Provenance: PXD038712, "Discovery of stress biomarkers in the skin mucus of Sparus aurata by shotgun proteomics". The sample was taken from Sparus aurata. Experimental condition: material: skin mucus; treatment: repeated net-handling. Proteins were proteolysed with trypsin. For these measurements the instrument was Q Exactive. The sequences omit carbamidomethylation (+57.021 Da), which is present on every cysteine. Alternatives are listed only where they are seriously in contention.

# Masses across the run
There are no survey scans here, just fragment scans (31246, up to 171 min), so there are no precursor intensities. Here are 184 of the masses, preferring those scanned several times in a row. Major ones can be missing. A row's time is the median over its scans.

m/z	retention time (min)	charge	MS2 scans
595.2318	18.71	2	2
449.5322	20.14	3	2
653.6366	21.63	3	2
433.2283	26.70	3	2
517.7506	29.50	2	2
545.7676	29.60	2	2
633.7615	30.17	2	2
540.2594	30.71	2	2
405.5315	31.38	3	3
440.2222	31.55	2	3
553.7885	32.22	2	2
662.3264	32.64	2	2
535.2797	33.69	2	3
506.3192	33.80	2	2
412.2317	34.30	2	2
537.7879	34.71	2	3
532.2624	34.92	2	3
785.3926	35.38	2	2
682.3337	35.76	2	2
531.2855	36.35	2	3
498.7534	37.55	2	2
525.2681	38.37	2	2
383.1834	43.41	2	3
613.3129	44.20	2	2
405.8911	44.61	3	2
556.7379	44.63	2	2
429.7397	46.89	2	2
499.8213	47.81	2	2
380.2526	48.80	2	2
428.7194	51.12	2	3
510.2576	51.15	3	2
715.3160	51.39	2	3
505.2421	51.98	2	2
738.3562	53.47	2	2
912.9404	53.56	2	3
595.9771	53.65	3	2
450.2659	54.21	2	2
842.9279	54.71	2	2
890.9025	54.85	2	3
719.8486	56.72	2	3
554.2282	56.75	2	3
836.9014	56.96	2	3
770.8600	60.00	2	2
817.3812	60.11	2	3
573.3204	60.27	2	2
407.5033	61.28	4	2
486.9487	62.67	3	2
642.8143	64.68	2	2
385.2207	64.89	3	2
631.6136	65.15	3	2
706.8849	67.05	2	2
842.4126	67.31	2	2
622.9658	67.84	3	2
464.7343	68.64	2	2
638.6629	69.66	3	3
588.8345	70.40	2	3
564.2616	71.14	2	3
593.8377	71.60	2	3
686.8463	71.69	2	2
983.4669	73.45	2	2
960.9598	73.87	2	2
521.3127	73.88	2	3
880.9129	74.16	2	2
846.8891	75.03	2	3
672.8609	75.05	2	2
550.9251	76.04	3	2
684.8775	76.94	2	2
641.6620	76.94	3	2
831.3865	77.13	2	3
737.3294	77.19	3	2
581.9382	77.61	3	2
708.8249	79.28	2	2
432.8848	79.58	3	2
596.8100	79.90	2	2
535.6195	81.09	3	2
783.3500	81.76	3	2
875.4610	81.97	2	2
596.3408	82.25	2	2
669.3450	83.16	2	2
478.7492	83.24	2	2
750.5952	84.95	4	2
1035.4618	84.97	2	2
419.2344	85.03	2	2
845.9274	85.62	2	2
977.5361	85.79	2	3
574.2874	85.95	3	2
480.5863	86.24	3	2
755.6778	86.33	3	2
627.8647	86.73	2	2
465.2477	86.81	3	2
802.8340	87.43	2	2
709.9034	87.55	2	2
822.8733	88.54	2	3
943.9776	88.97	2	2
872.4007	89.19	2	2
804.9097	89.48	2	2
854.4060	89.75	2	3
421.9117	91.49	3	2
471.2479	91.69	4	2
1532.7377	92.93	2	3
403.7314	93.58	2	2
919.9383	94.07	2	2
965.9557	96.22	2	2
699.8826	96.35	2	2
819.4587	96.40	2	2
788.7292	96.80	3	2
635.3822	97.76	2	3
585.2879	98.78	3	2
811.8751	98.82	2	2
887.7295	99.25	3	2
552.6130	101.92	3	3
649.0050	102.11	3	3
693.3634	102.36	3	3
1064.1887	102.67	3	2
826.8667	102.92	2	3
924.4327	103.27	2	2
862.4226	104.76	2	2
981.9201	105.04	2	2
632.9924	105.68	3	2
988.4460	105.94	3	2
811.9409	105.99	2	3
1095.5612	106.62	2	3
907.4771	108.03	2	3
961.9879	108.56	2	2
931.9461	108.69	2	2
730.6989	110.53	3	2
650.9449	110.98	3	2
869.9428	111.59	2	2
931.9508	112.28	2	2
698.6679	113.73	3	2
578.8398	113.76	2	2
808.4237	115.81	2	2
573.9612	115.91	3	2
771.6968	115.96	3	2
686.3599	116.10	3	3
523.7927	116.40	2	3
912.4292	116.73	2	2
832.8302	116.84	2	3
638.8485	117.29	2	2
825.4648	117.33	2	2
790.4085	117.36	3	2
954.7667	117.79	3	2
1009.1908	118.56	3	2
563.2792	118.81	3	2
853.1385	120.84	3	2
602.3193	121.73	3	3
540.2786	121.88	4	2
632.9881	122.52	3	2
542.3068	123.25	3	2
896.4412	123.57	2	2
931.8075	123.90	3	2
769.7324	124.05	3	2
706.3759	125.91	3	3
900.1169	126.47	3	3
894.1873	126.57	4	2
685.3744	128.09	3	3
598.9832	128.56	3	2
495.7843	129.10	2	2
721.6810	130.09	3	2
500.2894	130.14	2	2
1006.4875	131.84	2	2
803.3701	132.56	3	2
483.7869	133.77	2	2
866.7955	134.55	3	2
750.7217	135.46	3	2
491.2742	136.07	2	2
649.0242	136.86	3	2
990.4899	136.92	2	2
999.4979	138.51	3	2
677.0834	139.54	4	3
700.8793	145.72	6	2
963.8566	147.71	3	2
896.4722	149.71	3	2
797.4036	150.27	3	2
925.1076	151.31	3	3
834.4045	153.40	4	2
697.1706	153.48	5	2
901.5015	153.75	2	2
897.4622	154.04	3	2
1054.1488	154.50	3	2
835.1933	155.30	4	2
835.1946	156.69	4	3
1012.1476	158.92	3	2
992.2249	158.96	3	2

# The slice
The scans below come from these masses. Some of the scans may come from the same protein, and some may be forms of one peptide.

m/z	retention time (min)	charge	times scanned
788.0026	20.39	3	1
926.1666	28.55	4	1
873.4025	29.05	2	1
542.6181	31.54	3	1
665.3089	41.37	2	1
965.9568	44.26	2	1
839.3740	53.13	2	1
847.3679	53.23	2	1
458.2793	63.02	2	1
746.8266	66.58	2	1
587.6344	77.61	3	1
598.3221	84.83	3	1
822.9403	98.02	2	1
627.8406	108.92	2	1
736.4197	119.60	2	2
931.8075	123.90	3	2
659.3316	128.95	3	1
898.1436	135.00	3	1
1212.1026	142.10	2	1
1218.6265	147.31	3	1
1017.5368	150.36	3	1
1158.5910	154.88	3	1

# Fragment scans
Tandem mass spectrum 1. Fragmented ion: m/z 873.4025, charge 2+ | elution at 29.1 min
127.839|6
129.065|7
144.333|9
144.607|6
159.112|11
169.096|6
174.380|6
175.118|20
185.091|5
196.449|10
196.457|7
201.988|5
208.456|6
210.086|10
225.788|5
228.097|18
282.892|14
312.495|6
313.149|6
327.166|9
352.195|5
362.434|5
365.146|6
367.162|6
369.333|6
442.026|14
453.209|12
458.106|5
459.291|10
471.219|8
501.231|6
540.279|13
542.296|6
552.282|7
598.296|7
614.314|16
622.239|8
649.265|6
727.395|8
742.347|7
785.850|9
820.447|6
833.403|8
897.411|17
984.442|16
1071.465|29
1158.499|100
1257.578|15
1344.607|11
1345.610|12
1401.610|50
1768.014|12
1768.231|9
Interpretation: ASSVGSVSSSSSCSSITR [fairly high]
Fragment ions: 1158.499 (y11), 1401.610 (y14), 1071.465 (y10), 175.118 (y1), 228.097 (b3-H2O), 897.411 (y8), 984.442 (y9), 1257.578 (y12), 1345.610 (y13 isotope), 1344.607 (y13), 327.166 (b4-H2O), 785.850 (y16-NH3++), 471.219 (b6-H2O), 742.347 (y15-NH3++)

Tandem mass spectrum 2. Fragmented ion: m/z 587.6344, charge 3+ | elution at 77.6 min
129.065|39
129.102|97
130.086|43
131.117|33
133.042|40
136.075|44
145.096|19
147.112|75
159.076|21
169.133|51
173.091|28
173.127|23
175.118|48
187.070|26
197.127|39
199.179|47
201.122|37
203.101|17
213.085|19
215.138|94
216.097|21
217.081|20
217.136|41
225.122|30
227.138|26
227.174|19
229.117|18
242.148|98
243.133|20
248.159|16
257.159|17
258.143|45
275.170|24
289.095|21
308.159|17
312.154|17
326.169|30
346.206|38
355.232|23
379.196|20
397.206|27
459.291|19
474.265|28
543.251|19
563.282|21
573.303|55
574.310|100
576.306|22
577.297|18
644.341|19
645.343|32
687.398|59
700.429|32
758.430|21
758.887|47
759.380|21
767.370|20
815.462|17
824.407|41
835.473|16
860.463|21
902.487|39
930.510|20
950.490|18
Interpretation: LQLSECQSQLDLAQK [high]
Fragment ions: 574.310 (y5), 242.148 (b2), 129.102 (y1-H2O), 147.112 (y1), 687.398 (y6), 258.143 (y2-NH3), 130.086 (y1-NH3), 824.407 (y14++), 133.042 (Imm-C(cam)), 902.487 (y8), 346.206 (y3), 225.122 (b2-NH3), 275.170 (y2), 355.232 (b3), 459.291 (y4), 815.462 (y7), 257.159 (y2-H2O)

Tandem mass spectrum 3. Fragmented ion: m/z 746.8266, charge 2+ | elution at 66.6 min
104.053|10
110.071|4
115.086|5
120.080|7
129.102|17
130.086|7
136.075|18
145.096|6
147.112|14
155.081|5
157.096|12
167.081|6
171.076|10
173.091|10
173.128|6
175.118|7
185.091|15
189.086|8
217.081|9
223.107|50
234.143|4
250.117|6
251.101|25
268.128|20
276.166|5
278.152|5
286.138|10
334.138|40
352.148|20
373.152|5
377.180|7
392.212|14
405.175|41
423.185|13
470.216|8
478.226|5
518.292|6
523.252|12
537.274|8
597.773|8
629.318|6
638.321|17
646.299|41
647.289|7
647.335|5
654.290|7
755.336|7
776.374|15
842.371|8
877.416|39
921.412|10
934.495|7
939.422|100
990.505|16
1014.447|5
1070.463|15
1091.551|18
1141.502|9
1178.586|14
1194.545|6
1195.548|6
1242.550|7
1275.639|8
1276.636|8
Interpretation: SYTAMPSTMMGTSK [high]
Fragment ions: 939.422 (y9), 223.107 (a2), 405.175 (b4-H2O), 334.138 (b3-H2O), 251.101 (b2), 268.128 (internal-PST-H2O), 352.148 (b3), 136.075 (Imm-Y), 129.102 (y1-H2O), 185.091 (internal-PS), 1070.463 (y10), 147.112 (y1), 392.212 (y4), 423.185 (b4), 157.096 (internal-PS-CO), 523.252 (y5), 286.138 (internal-PST), 171.076 (internal-ST-H2O), 173.091 (internal-TA), 104.053 (Imm-M), 921.412 (y9-H2O), 1141.502 (y11), 470.216 (y9++), 189.086 (internal-ST), 842.371 (y8), 654.290 (y6), 1242.550 (y12), 755.336 (y7), 130.086 (y1-NH3), 167.081 (internal-PS-H2O), 145.096 (internal-TA-CO), 155.081 (internal-TA-H2O), 234.143 (y2)
Likely co-fragmented peptide: TDPSTLTEEEITR (2+), giving 175.118 (y1), 217.081 (b2), 276.166 (y2), 518.292 (y4), 647.335 (y5), 776.374 (y6), 877.416 (y7), 990.505 (y8), 1091.551 (y9), 1178.586 (y10), 1275.639 (y11)

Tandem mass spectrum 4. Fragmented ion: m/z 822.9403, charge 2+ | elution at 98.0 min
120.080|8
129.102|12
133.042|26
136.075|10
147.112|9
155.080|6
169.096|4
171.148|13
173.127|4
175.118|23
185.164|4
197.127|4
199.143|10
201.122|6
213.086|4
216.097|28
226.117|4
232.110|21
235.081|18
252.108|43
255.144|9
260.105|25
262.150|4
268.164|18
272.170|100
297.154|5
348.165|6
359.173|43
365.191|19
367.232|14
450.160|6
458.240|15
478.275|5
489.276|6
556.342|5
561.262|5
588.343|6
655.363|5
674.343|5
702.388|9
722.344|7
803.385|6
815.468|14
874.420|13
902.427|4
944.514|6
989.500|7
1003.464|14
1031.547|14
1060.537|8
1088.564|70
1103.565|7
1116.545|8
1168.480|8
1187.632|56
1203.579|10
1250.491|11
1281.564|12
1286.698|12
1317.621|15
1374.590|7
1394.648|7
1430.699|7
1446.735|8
Interpretation: VVCVVGSELNVNLSR [high]
Fragment ions: 1088.564 (y10), 1187.632 (y11), 359.173 (b3), 133.042 (Imm-C(cam)), 175.118 (y1), 458.240 (b4), 815.468 (y7), 1031.547 (y9), 171.148 (a2), 1286.698 (y12), 199.143 (b2), 702.388 (y6), 1446.735 (y13), 489.276 (y4), 588.343 (y5), 944.514 (y8), 262.150 (y2)

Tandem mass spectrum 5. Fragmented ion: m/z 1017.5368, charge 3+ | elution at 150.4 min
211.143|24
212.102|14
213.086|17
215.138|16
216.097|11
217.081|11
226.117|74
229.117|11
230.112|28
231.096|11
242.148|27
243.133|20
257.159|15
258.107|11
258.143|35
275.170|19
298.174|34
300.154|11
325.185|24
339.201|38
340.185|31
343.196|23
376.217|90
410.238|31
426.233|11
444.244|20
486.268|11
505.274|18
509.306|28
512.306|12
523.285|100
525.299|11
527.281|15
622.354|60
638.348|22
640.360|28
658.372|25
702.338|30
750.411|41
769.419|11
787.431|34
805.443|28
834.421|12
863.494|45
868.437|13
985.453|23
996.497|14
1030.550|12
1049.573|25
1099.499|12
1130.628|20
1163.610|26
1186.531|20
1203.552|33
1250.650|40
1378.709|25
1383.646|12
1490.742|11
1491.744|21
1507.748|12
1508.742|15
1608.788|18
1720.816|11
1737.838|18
Interpretation: TTLQTLFPQIAVETEQSNWLQVFTQK [high]
Fragment ions: 523.285 (y4), 376.217 (y3), 226.117 (internal-PQ), 622.354 (y5), 863.494 (y7), 750.411 (y6), 1250.650 (y10), 339.201 (internal-PQI), 258.143 (y2-NH3), 298.174 (b3-H2O), 787.431 (b7-H2O), 410.238 (internal-PQIA), 805.443 (b7), 230.112 (internal-QT), 509.306 (internal-PQIAV), 640.360 (b6-H2O), 242.148 (internal-LQ), 1163.610 (y9), 1378.709 (y11), 658.372 (b6), 1049.573 (y8), 325.185 (internal-TLQ-H2O), 343.196 (internal-TLQ), 638.348 (internal-PQIAVE), 444.244 (b4), 275.170 (y2), 1737.838 (y14), 1608.788 (y13), 505.274 (y4-H2O), 213.086 (internal-ET-H2O), 215.138 (internal-TL), 527.281 (b5-H2O), 1508.742 (y12 isotope), 257.159 (y2-H2O), 212.102 (internal-QT-H2O), 1507.748 (y12), 1030.550 (b9), 258.107 (internal-EQ), 426.233 (b4-H2O), 1720.816 (y14-NH3), 229.117 (internal-VE), 231.096 (internal-ET), 486.268 (internal-LFPQ), 216.097 (internal-QS), 300.154 (internal-AVE)

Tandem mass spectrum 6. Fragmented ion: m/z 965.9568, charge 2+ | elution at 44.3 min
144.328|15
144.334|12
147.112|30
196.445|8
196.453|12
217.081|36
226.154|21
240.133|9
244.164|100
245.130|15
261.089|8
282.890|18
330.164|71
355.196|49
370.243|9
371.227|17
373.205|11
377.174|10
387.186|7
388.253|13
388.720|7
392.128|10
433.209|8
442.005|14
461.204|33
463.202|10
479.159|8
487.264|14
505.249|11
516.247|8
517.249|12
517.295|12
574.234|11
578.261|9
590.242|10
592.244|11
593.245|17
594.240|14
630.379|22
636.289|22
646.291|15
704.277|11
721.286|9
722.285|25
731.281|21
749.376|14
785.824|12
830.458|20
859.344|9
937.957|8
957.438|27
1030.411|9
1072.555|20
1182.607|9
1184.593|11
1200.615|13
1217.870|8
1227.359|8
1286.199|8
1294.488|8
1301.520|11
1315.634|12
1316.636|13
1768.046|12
Interpretation: KEEDNDQGNAAELEQLK [high]
Fragment ions: 147.112 (y1), 957.438 (prec-NH3++), 630.379 (y5), 731.281 (b6), 1072.555 (y10), 830.458 (y7), 371.227 (y3-NH3), 388.253 (y3), 1316.636 (y12 isotope), 1200.615 (y11), 517.295 (y4), 1315.634 (y12), 1301.520 (b12), 240.133 (b2-H2O), 1030.411 (b9), 859.344 (b7), 1182.607 (y11-H2O), 370.243 (y3-H2O), 387.186 (b3)

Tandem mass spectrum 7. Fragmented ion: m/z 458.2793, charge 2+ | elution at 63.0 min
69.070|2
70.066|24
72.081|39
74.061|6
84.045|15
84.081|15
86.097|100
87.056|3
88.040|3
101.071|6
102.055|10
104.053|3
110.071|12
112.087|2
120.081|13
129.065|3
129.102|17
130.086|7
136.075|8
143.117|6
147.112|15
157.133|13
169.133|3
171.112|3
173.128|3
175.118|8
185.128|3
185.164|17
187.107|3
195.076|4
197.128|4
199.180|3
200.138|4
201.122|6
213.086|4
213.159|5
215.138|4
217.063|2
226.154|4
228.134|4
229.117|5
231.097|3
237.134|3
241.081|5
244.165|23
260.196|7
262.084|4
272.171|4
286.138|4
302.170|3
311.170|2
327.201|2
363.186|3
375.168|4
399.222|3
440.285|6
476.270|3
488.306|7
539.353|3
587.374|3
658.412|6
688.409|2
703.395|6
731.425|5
Interpretation: IVNILTDK [fairly high]
Fragment ions: 86.097 (Imm-L/I), 72.081 (Imm-V), 129.102 (y1-H2O), 185.164 (a2), 84.081 (Imm-K-NH3), 147.112 (y1), 130.086 (y1-NH3), 703.395 (y6), 74.061 (Imm-T), 440.285 (b4), 213.159 (b2), 363.186 (y3), 87.056 (Imm-N), 476.270 (y4), 88.040 (Imm-D), 327.201 (b3)

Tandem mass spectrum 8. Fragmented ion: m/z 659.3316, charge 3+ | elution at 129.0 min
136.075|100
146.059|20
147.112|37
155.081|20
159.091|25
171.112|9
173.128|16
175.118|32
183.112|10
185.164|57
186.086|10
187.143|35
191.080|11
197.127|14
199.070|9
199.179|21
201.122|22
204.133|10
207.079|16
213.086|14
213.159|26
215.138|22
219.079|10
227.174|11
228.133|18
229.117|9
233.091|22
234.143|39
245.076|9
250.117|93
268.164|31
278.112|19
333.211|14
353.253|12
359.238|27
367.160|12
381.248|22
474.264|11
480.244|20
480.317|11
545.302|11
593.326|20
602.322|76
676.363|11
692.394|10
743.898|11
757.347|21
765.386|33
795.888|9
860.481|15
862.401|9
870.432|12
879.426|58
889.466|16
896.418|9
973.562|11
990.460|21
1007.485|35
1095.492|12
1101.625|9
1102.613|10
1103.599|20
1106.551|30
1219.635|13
Interpretation: NYPDPGLIVQNYGADALR [high]
Fragment ions: 136.075 (Imm-Y), 250.117 (a2), 602.322 (y6), 879.426 (y8), 185.164 (internal-IV-CO), 1007.485 (y9), 765.386 (y7), 175.118 (y1), 268.164 (internal-PGL), 1106.551 (y10), 359.238 (y3), 213.159 (internal-IV), 381.248 (internal-PGLI), 990.460 (y9-NH3), 757.347 (b7), 199.179 (internal-LI-CO), 480.244 (internal-PDPGL), 593.326 (internal-PDPGLI), 155.081 (internal-PG), 278.112 (b2), 228.133 (internal-VQ), 213.086 (internal-PD), 1219.635 (y11), 870.432 (b8), 367.160 (internal-PDPG), 474.264 (y4), 545.302 (y5), 743.898 (y14++), 227.174 (internal-LI), 480.317 (internal-PGLIV), 171.112 (internal-GL), 862.401 (y8-NH3)

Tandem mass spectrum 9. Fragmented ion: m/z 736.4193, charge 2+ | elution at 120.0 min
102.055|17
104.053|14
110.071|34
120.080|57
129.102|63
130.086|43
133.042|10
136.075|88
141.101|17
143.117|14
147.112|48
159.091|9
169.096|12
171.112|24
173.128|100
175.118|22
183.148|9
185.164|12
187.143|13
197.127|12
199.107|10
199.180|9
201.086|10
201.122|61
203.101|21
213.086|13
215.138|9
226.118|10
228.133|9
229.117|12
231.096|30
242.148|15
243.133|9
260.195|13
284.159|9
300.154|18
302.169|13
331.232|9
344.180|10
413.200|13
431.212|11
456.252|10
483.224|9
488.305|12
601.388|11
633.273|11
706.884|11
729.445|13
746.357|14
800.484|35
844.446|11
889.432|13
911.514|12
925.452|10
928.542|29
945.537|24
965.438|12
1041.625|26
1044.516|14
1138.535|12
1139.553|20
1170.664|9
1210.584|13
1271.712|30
Interpretation: TVTELQAQLDLLK [high]
Fragment ions: 173.128 (a2), 129.102 (y1-H2O), 201.122 (b2), 147.112 (y1), 130.086 (y1-NH3), 800.484 (y7), 1271.712 (y11), 928.542 (y8), 1041.625 (y9), 102.055 (Imm-E), 413.200 (b4-H2O), 260.195 (y2), 729.445 (y6), 302.169 (b3), 911.514 (y8-NH3), 488.305 (y4), 601.388 (y5), 431.212 (b4), 344.180 (internal-TEL), 1170.664 (y10), 284.159 (b3-H2O)

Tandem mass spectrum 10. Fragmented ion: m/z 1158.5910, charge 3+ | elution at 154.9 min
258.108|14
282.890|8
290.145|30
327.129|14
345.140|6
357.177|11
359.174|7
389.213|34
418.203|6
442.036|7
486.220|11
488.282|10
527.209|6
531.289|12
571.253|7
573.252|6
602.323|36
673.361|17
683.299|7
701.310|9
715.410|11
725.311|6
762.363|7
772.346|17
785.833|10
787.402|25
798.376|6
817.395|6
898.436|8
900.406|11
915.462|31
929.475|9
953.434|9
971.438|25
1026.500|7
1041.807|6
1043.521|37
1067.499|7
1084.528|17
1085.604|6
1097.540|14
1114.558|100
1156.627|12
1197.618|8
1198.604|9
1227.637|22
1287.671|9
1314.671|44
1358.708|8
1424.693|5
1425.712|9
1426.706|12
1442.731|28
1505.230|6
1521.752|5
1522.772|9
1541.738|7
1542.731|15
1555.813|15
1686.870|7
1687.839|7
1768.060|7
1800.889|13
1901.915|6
Interpretation: VEQESQAQALLDQTINM(+15.99)LQSIAQQNANVVDR isolated at M+3 [fairly high]
Fragment ions: 1114.558 (y10), 1314.671 (y12), 1043.521 (y9), 602.323 (y5), 389.213 (y3), 915.462 (y8), 290.145 (y2), 1442.731 (y13), 971.438 (b9), 787.402 (y7), 1227.637 (y11), 673.361 (y6), 1084.528 (b10), 772.346 (b7), 1542.731 (b14 isotope), 1555.813 (y14), 327.129 (internal-QES-H2O), 1097.540 (y10-NH3), 258.108 (internal-EQ), 1426.706 (y13-NH3 isotope), 900.406 (b8), 486.220 (b4), 357.177 (b3), 488.282 (y4), 701.310 (b6), 953.434 (b9-H2O), 1425.712 (y13-NH3), 898.436 (y8-NH3), 1197.618 (b11), 1026.500 (y9-NH3), 1541.738 (b14), 1067.499 (b10-NH3), 683.299 (b6-H2O), 345.140 (internal-QES), 573.252 (b5)

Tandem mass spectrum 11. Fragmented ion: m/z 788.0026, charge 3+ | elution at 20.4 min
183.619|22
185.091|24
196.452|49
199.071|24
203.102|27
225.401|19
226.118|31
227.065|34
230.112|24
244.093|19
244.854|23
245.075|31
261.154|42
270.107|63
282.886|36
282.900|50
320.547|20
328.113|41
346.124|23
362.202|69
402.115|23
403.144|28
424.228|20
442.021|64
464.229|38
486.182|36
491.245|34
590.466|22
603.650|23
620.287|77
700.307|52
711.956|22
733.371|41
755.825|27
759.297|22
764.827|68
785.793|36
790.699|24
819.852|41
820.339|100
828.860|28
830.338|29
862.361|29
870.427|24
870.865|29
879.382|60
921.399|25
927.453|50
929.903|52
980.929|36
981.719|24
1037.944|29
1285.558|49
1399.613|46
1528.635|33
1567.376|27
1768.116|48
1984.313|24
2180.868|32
Interpretation: GTEDTTTQENNEDGHIEETNK [high]
Fragment ions: 820.339 (y14-NH3++), 620.287 (y5), 362.202 (y3), 764.827 (y13++), 270.107 (b3-H2O), 879.382 (y15++), 929.903 (y16++), 700.307 (y12++), 927.453 (y8), 1285.558 (y11), 1399.613 (y12), 261.154 (y2), 733.371 (y6), 328.113 (internal-TED-H2O), 819.852 (y14-H2O++), 464.229 (y8++), 486.182 (b5-H2O), 227.065 (internal-ED-H2O), 491.245 (y4), 1528.635 (y13), 245.075 (internal-ED), 870.865 (y15-NH3++), 1037.944 (y18++), 403.144 (b4), 828.860 (y14++), 755.825 (y13-H2O++), 203.102 (internal-TT), 921.399 (y16-NH3++), 870.427 (y7), 230.112 (internal-TQ), 185.091 (internal-TT-H2O), 346.124 (internal-TED), 244.093 (internal-EN)

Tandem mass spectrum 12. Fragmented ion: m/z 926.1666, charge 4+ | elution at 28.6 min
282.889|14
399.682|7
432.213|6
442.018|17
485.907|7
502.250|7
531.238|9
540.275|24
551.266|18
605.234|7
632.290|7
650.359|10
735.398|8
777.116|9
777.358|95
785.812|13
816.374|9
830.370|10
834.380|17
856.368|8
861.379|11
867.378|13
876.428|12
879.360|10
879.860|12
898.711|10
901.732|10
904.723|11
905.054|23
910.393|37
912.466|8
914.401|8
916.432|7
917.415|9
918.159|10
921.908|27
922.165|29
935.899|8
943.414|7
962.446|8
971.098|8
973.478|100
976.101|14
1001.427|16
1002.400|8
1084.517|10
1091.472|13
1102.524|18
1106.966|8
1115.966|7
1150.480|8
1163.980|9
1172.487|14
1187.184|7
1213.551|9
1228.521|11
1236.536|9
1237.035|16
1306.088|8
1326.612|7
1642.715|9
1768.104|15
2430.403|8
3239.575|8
Interpretation: KGTEDTTTQENNEDGHIEETNKQEPVPETSTDK [fairly high]
Fragment ions: 973.478 (y9), 777.358 (y7), 910.393 (b24+++), 922.165 (prec-NH3++++ isotope), 921.908 (prec-NH3++++), 1102.524 (y10), 551.266 (y5), 834.380 (b8), 1237.035 (b22++ isotope), 1172.487 (b21++), 867.378 (b23+++), 1091.472 (b10), 876.428 (y8), 879.860 (b16++ isotope), 1084.517 (y10-H2O), 879.360 (b16++), 1163.980 (b21-NH3++), 531.238 (b5), 1213.551 (y11-NH3), 1236.536 (b22++), 816.374 (b8-H2O), 1106.966 (b20-NH3++), 962.446 (b9), 935.899 (b17++), 1306.088 (y23++), 632.290 (b6), 916.432 (y16++)

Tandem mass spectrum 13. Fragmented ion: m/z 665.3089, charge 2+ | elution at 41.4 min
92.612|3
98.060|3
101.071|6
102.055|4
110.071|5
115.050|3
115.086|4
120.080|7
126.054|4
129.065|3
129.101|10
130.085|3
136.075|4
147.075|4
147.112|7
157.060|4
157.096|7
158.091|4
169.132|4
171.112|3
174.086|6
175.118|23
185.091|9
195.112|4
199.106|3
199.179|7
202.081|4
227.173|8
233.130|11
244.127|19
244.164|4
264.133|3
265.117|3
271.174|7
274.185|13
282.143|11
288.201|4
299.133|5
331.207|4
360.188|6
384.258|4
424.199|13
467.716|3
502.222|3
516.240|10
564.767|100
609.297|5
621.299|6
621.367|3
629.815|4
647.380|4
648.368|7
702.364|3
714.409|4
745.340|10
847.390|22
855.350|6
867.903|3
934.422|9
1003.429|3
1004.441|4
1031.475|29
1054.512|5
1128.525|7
Interpretation: NSPPSPESMEVR [high]
Fragment ions: 564.767 (y10++), 1031.475 (y9), 175.118 (y1), 847.390 (y7), 274.185 (y2), 424.199 (y7++), 282.143 (internal-SPP), 516.240 (y9++), 185.091 (internal-SP), 934.422 (y8), 157.096 (internal-SP-CO), 1128.525 (y10), 174.086 (a2), 621.299 (y5), 299.133 (b3), 202.081 (b2), 195.112 (internal-PP), 158.091 (y1-NH3), 102.055 (Imm-E), 467.716 (y8++), 264.133 (internal-SPP-H2O)

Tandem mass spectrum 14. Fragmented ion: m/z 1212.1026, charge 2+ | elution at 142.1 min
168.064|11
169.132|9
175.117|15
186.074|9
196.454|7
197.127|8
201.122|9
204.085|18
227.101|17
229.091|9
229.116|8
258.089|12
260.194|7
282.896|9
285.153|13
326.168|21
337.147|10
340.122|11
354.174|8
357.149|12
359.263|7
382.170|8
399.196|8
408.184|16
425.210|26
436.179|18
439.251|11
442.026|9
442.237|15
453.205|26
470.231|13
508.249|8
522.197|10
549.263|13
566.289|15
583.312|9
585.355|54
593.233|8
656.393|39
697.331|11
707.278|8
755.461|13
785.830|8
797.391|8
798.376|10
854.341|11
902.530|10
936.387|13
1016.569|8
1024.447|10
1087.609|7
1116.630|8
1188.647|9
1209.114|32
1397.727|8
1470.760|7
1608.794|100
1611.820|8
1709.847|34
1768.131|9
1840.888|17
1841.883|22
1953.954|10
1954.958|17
Interpretation: ANNGLLMTPCYTANFVAPEVLK [high]
Fragment ions: 1608.794 (y14), 585.355 (y5), 656.393 (y6), 1709.847 (y15), 453.205 (b5-NH3), 1841.883 (y16 isotope), 326.168 (internal-PEV), 227.101 (internal-PE), 1954.958 (y17 isotope), 1840.888 (y16), 566.289 (b6-NH3), 442.237 (a5), 470.231 (b5), 285.153 (internal-NGL), 755.461 (y7), 357.149 (b4), 258.089 (internal-PC), 439.251 (internal-PEVL), 697.331 (b7-NH3), 340.122 (b4-NH3), 1953.954 (y17), 798.376 (b8-NH3), 522.197 (internal-TPCY), 902.530 (y8), 229.091 (internal-NN), 1188.647 (y11), 201.122 (internal-EV-CO), 583.312 (b6), 797.391 (b8-H2O), 593.233 (internal-PCYTA), 229.116 (internal-EV), 399.196 (internal-NNGL), 1016.569 (y9), 707.278 (internal-PCYTAN), 1087.609 (y10), 359.263 (y3), 260.194 (y2)

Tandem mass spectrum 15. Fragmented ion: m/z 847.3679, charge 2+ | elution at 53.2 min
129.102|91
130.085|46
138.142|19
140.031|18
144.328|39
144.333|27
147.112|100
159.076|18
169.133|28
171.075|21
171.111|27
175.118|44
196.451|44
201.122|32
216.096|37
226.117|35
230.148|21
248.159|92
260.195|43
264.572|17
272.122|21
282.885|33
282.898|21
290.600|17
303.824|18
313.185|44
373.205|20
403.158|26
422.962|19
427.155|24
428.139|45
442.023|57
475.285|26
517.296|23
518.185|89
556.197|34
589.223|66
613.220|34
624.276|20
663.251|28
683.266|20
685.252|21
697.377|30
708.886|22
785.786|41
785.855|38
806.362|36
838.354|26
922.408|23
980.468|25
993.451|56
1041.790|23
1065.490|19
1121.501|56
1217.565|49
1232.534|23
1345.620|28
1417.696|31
Interpretation: QSDNQGAAEEM(+15.99)EQLK [high]
Fragment ions: 147.112 (y1), 129.102 (y1-H2O), 1121.501 (y10), 993.451 (y8), 130.085 (y1-NH3), 428.139 (b4-NH3), 260.195 (y2), 216.096 (b2), 556.197 (b5-NH3), 613.220 (b6-NH3), 838.354 (prec-H2O++), 427.155 (b4-H2O), 517.296 (y4), 1232.534 (y11-NH3), 922.408 (y7), 272.122 (internal-AAE), 683.266 (b7-H2O)

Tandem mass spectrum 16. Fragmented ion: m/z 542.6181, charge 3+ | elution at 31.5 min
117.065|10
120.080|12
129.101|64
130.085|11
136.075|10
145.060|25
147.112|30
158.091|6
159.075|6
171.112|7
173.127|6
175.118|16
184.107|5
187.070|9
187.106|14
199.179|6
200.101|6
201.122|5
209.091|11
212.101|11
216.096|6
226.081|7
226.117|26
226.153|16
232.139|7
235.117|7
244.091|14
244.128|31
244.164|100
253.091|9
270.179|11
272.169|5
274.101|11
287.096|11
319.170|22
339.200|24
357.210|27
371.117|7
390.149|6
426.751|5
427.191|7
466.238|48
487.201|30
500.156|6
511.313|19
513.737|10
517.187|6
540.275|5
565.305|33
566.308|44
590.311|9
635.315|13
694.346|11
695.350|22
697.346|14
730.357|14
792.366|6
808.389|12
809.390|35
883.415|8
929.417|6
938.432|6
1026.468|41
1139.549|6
Interpretation: DKLPNSQLPHHDPK [fairly high]
Fragment ions: 244.164 (y2), 129.101 (y1-H2O), 244.128 (b2), 487.201 (internal-PHHD), 147.112 (y1), 357.210 (b3), 226.117 (b2-H2O), 339.200 (b3-H2O), 319.170 (b6-H2O++), 226.153 (y2-H2O), 730.357 (y6), 635.315 (y11++), 130.085 (y1-NH3), 427.191 (internal-PNSQ), 390.149 (internal-HHD), 540.275 (internal-PNSQL)

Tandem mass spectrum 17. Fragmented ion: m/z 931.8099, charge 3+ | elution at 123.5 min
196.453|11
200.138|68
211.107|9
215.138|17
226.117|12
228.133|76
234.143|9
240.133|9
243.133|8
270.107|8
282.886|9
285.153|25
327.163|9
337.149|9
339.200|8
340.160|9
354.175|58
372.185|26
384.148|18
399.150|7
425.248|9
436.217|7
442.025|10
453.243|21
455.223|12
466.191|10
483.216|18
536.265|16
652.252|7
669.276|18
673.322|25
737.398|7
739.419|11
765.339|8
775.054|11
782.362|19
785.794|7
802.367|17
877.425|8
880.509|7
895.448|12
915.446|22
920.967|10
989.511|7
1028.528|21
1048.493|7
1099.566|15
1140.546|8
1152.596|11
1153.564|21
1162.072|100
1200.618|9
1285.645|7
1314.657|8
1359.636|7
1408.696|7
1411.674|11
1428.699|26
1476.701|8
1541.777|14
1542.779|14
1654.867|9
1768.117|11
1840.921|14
Interpretation: NLGSVPGDNVGELINNTAILEHNTSSK [high]
Fragment ions: 1162.072 (y22++), 228.133 (b2), 200.138 (a2), 354.175 (b4-H2O), 372.185 (b4), 1428.699 (y13), 673.322 (y6), 285.153 (b3), 915.446 (y8), 1028.528 (y9), 1153.564 (y22-NH3++), 453.243 (b5-H2O), 483.216 (internal-PGDNV), 384.148 (internal-PGDN), 215.138 (internal-EL-CO), 802.367 (y7), 536.265 (y5), 1099.566 (y10), 1542.779 (y14 isotope), 1840.921 (y17), 1541.777 (y14), 1411.674 (y13-NH3), 920.967 (y17++), 1200.618 (y11), 1654.867 (y15), 211.107 (b2-NH3), 234.143 (y2), 243.133 (internal-EL), 1314.657 (y12), 270.107 (internal-PGD)

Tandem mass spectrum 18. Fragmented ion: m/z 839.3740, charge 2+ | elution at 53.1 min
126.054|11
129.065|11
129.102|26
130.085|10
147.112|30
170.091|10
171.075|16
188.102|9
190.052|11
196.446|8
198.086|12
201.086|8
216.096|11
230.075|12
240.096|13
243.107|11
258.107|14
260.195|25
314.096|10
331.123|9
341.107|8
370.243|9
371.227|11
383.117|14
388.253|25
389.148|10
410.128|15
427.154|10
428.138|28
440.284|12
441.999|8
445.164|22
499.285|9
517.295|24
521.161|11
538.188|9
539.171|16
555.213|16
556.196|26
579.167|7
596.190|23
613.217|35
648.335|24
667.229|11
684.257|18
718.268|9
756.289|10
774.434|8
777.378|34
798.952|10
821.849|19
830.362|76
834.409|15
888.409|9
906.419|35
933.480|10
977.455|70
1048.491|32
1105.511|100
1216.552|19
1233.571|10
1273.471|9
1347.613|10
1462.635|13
Against scan 15, this peptide measures about 15.99 Da lighter. Recurring here: scan 15's b2, y1, y2 and y4. Moved by the same mass: scan 15's y7 to 906.419, y8 to 977.455, y10 to 1105.511.
Interpretation: QSDNQGAAEEMEQLK [high]
Fragment ions: 1105.511 (y10), 830.362 (prec-H2O++), 977.455 (y8), 613.217 (b6-NH3), 906.419 (y7), 777.378 (y6), 1048.491 (y9), 147.112 (y1), 428.138 (b4-NH3), 556.196 (b5-NH3), 129.102 (y1-H2O), 388.253 (y3), 260.195 (y2), 517.295 (y4), 648.335 (y5), 445.164 (b4), 1216.552 (y11-NH3), 684.257 (b7-NH3), 555.213 (b5-H2O), 258.107 (internal-EQ), 1462.635 (y13), 240.096 (internal-EQ-H2O), 230.075 (internal-DN), 198.086 (b2-H2O), 129.065 (internal-GA), 216.096 (b2), 371.227 (y3-NH3), 243.107 (internal-NQ), 314.096 (b3-NH3), 1347.613 (y12), 427.154 (b4-H2O), 130.085 (y1-NH3), 1233.571 (y11), 389.148 (internal-MEQ), 331.123 (b3), 499.285 (y4-H2O), 888.409 (y7-H2O), 370.243 (y3-H2O), 188.102 (a2), 201.086 (internal-AE)

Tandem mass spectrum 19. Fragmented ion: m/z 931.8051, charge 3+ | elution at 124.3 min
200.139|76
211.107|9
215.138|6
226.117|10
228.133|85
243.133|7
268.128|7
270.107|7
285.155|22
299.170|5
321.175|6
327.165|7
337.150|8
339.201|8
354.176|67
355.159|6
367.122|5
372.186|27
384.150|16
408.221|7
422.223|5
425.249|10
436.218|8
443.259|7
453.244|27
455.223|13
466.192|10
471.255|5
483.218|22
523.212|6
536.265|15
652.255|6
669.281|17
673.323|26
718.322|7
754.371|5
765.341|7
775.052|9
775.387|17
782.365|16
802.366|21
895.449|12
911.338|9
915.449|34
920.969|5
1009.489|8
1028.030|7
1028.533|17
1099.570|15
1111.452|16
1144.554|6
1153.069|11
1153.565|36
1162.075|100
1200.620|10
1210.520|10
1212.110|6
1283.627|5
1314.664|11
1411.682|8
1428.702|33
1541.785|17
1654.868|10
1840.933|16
The same precursor as scan 17. Recurring here: that scan's y11, y12, y13, y14, y15, y17, y17++ and y22++.
Interpretation: NLGSVPGDNVGELINNTAILEHNTSSK [high]
Fragment ions: 1162.075 (y22++), 228.133 (b2), 200.139 (a2), 354.176 (b4-H2O), 1153.565 (y22-NH3++), 915.449 (y8), 1428.702 (y13), 453.244 (b5-H2O), 372.186 (b4), 673.323 (y6), 483.218 (internal-PGDNV), 285.155 (b3), 802.366 (y7), 1028.533 (y9), 1541.785 (y14), 1840.933 (y17), 384.150 (internal-PGDN), 536.265 (y5), 1099.570 (y10), 1153.069 (y22-H2O++), 1314.664 (y12), 1200.620 (y11), 1654.868 (y15), 211.107 (b2-NH3), 1411.682 (y13-NH3), 270.107 (internal-PGD), 243.133 (internal-EL), 443.259 (a5), 268.128 (b3-NH3), 321.175 (y3), 355.159 (b4-NH3), 215.138 (internal-EL-CO), 422.223 (y4), 1283.627 (y25++), 920.969 (y17++), 471.255 (b5)

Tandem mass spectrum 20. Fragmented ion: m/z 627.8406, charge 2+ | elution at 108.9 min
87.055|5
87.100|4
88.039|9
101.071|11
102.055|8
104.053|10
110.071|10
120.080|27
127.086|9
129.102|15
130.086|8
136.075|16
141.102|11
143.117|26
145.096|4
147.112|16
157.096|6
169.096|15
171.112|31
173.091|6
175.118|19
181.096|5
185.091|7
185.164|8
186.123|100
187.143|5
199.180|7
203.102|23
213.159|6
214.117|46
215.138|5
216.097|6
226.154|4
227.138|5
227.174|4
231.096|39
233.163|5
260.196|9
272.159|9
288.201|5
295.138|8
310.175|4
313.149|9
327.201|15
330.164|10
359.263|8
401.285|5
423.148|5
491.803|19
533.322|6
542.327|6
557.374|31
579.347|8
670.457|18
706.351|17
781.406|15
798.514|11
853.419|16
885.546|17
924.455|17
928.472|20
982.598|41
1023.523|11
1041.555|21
Interpretation: NVLFSDGYVLK [high]
Fragment ions: 186.123 (a2), 214.117 (b2), 120.080 (Imm-F), 1041.555 (y9), 928.472 (y8), 147.112 (y1), 136.075 (Imm-Y), 781.406 (y7), 129.102 (y1-H2O), 327.201 (b3), 88.039 (Imm-D), 260.196 (y2), 579.347 (y5), 359.263 (y3), 130.086 (y1-NH3), 423.148 (internal-SDGY), 87.055 (a1), 310.175 (b3-NH3)

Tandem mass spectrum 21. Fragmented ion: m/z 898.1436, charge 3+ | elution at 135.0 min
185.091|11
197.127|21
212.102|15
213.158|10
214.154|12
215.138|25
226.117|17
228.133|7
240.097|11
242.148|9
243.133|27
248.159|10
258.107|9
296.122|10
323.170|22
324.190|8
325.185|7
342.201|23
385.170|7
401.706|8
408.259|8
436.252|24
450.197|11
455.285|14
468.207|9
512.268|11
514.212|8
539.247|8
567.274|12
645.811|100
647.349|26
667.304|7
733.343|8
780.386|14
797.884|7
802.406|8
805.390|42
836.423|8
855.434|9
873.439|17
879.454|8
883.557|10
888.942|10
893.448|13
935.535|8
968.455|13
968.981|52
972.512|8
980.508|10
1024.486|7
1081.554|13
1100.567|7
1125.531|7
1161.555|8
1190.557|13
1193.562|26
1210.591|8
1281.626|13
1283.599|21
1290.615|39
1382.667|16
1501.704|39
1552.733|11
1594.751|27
Interpretation: EIVLLSTPPQLPNPPQYPQYQNR [fairly high]
Fragment ions: 645.811 (y10++), 968.981 (y16++), 805.390 (y6), 1501.704 (y12), 1290.615 (y10), 243.133 (b2), 647.349 (internal-PPQLPN), 1193.562 (y9), 215.138 (a2), 436.252 (internal-PPQL), 342.201 (b3), 323.170 (internal-PPQ), 226.117 (internal-PQ), 212.102 (internal-PN), 455.285 (b4), 968.455 (y7), 214.154 (internal-QL-CO), 213.158 (internal-IV), 242.148 (internal-QL), 324.190 (b3-H2O), 325.185 (internal-LPN)

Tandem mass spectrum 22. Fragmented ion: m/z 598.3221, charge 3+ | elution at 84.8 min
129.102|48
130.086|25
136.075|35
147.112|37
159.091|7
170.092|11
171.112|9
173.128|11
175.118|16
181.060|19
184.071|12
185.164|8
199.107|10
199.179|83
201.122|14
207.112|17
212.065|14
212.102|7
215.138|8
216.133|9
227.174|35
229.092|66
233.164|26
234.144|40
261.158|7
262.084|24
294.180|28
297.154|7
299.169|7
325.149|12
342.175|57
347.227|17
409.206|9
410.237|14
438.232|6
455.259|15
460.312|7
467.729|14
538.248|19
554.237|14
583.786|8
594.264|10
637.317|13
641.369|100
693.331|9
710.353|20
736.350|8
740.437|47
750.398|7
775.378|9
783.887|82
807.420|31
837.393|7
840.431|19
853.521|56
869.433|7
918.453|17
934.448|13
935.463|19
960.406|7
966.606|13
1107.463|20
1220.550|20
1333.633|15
Interpretation: ILFSSRDEQQEILSK [high]
Fragment ions: 199.179 (a2), 783.887 (y13++), 129.102 (y1-H2O), 234.144 (y2), 147.112 (y1), 227.174 (b2), 130.086 (y1-NH3), 710.353 (y12++), 840.431 (y14++), 347.227 (y3), 1333.633 (b11), 775.378 (y13-NH3++), 216.133 (y2-H2O), 460.312 (y4)
Likely co-fragmented peptide: NM(+15.99)QGLVEDFK (2+), giving 262.084 (b2), 294.180 (y2), 409.206 (y3), 538.248 (y4), 637.317 (y5), 750.398 (y6), 807.420 (y7)

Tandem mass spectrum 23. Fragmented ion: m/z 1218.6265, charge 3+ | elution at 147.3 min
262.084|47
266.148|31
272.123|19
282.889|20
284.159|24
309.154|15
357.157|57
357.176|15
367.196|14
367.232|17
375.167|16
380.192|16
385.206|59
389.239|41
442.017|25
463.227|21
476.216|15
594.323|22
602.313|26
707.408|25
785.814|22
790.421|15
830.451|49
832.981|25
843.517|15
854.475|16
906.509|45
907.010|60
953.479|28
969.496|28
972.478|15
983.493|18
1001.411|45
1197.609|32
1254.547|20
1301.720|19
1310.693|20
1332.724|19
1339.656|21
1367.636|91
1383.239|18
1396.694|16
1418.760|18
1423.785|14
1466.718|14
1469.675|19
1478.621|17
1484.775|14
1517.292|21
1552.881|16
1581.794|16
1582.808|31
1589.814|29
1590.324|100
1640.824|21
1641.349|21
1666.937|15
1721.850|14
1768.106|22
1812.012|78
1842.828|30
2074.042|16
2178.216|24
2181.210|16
Interpretation: ITCTPDMAYGATGHPGVIPPNATLIFDVELLKIE [low]
Fragment ions: 1590.324 (y30++ isotope), 1812.012 (y16), 907.010 (y16++ isotope), 357.157 (b3-H2O), 906.509 (y16++), 389.239 (y3), 1842.828 (b18), 1589.814 (y30++), 2178.216 (y20), 594.323 (internal-PPNATL), 1339.656 (b26-H2O++), 367.232 (internal-PGVI), 380.192 (internal-PPNA), 375.167 (b3), 843.517 (y7), 476.216 (b4), 309.154 (internal-PPN)

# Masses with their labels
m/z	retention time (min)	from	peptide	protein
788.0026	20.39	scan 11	GTEDTTTQENNEDGHIEETNK	LRBA
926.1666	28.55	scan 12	KGTEDTTTQENNEDGHIEETNKQEPVPETSTDK	LRBA
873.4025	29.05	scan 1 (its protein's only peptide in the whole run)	ASSVGSVSSSSSCSSITR	SNX16 (rests on one peptide)
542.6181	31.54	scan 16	DKLPNSQLPHHDPK	RPS6KA1
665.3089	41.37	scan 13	NSPPSPESMEVR	LRBA
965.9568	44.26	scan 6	KEEDNDQGNAAELEQLK	RRBP1
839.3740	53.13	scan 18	QSDNQGAAEEMEQLK	RRBP1
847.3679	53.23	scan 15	QSDNQGAAEEM(+15.99)EQLK	RRBP1
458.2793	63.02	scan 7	IVNILTDK	LRBA
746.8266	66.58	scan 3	SYTAMPSTMMGTSK	LRBA
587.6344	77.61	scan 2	LQLSECQSQLDLAQK	RRBP1
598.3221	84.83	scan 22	ILFSSRDEQQEILSK	GAK
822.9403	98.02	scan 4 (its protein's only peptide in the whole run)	VVCVVGSELNVNLSR	PADI1 (rests on one peptide)
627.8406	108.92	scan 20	NVLFSDGYVLK	RPS6KA1
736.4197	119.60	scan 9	TVTELQAQLDLLK	RRBP1
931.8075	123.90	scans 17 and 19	NLGSVPGDNVGELINNTAILEHNTSSK	stat6
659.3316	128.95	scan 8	NYPDPGLIVQNYGADALR	IARS1
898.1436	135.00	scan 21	EIVLLSTPPQLPNPPQYPQYQNR	stat6
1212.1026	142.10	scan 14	ANNGLLMTPCYTANFVAPEVLK	RPS6KA1
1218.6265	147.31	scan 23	ITCTPDMAYGATGHPGVIPPNATLIFDVELLKIE (uncertain)	FKBP1B, if the peptide is right
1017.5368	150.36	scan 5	TTLQTLFPQIAVETEQSNWLQVFTQK	RRBP1
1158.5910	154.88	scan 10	VEQESQAQALLDQTINM(+15.99)LQSIAQQNANVVDR isolated at M+3	stat6

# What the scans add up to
- Scans 2, 5, 6, 9, 15 and 18: 5 peptides of Ribosome binding protein 1a (RRBP1, A0A671YV38). These scans cover residues 629-645, 768-793, 905-934 and 1003-1015 of its 1092 residues.
- Scans 3, 7, 11, 12 and 13: 5 peptides of Neurobeachin (LRBA, A0A671U652). These scans cover residues 825-836, 1043-1075, 1468-1481 and 1963-1970 of its 2863 residues.
- Scans 10, 17, 19 and 21: 3 peptides of Signal transducer and activator of transcription (stat6, A0A671XTV0). These scans cover residues 53-83, 114-136 and 351-377 of its 759 residues.
- Scans 14, 16 and 20: 3 peptides of Ribosomal protein S6 kinase (RPS6KA1, A0A671V8W9). These scans cover residues 429-439, 584-605 and 697-710 of its 753 residues.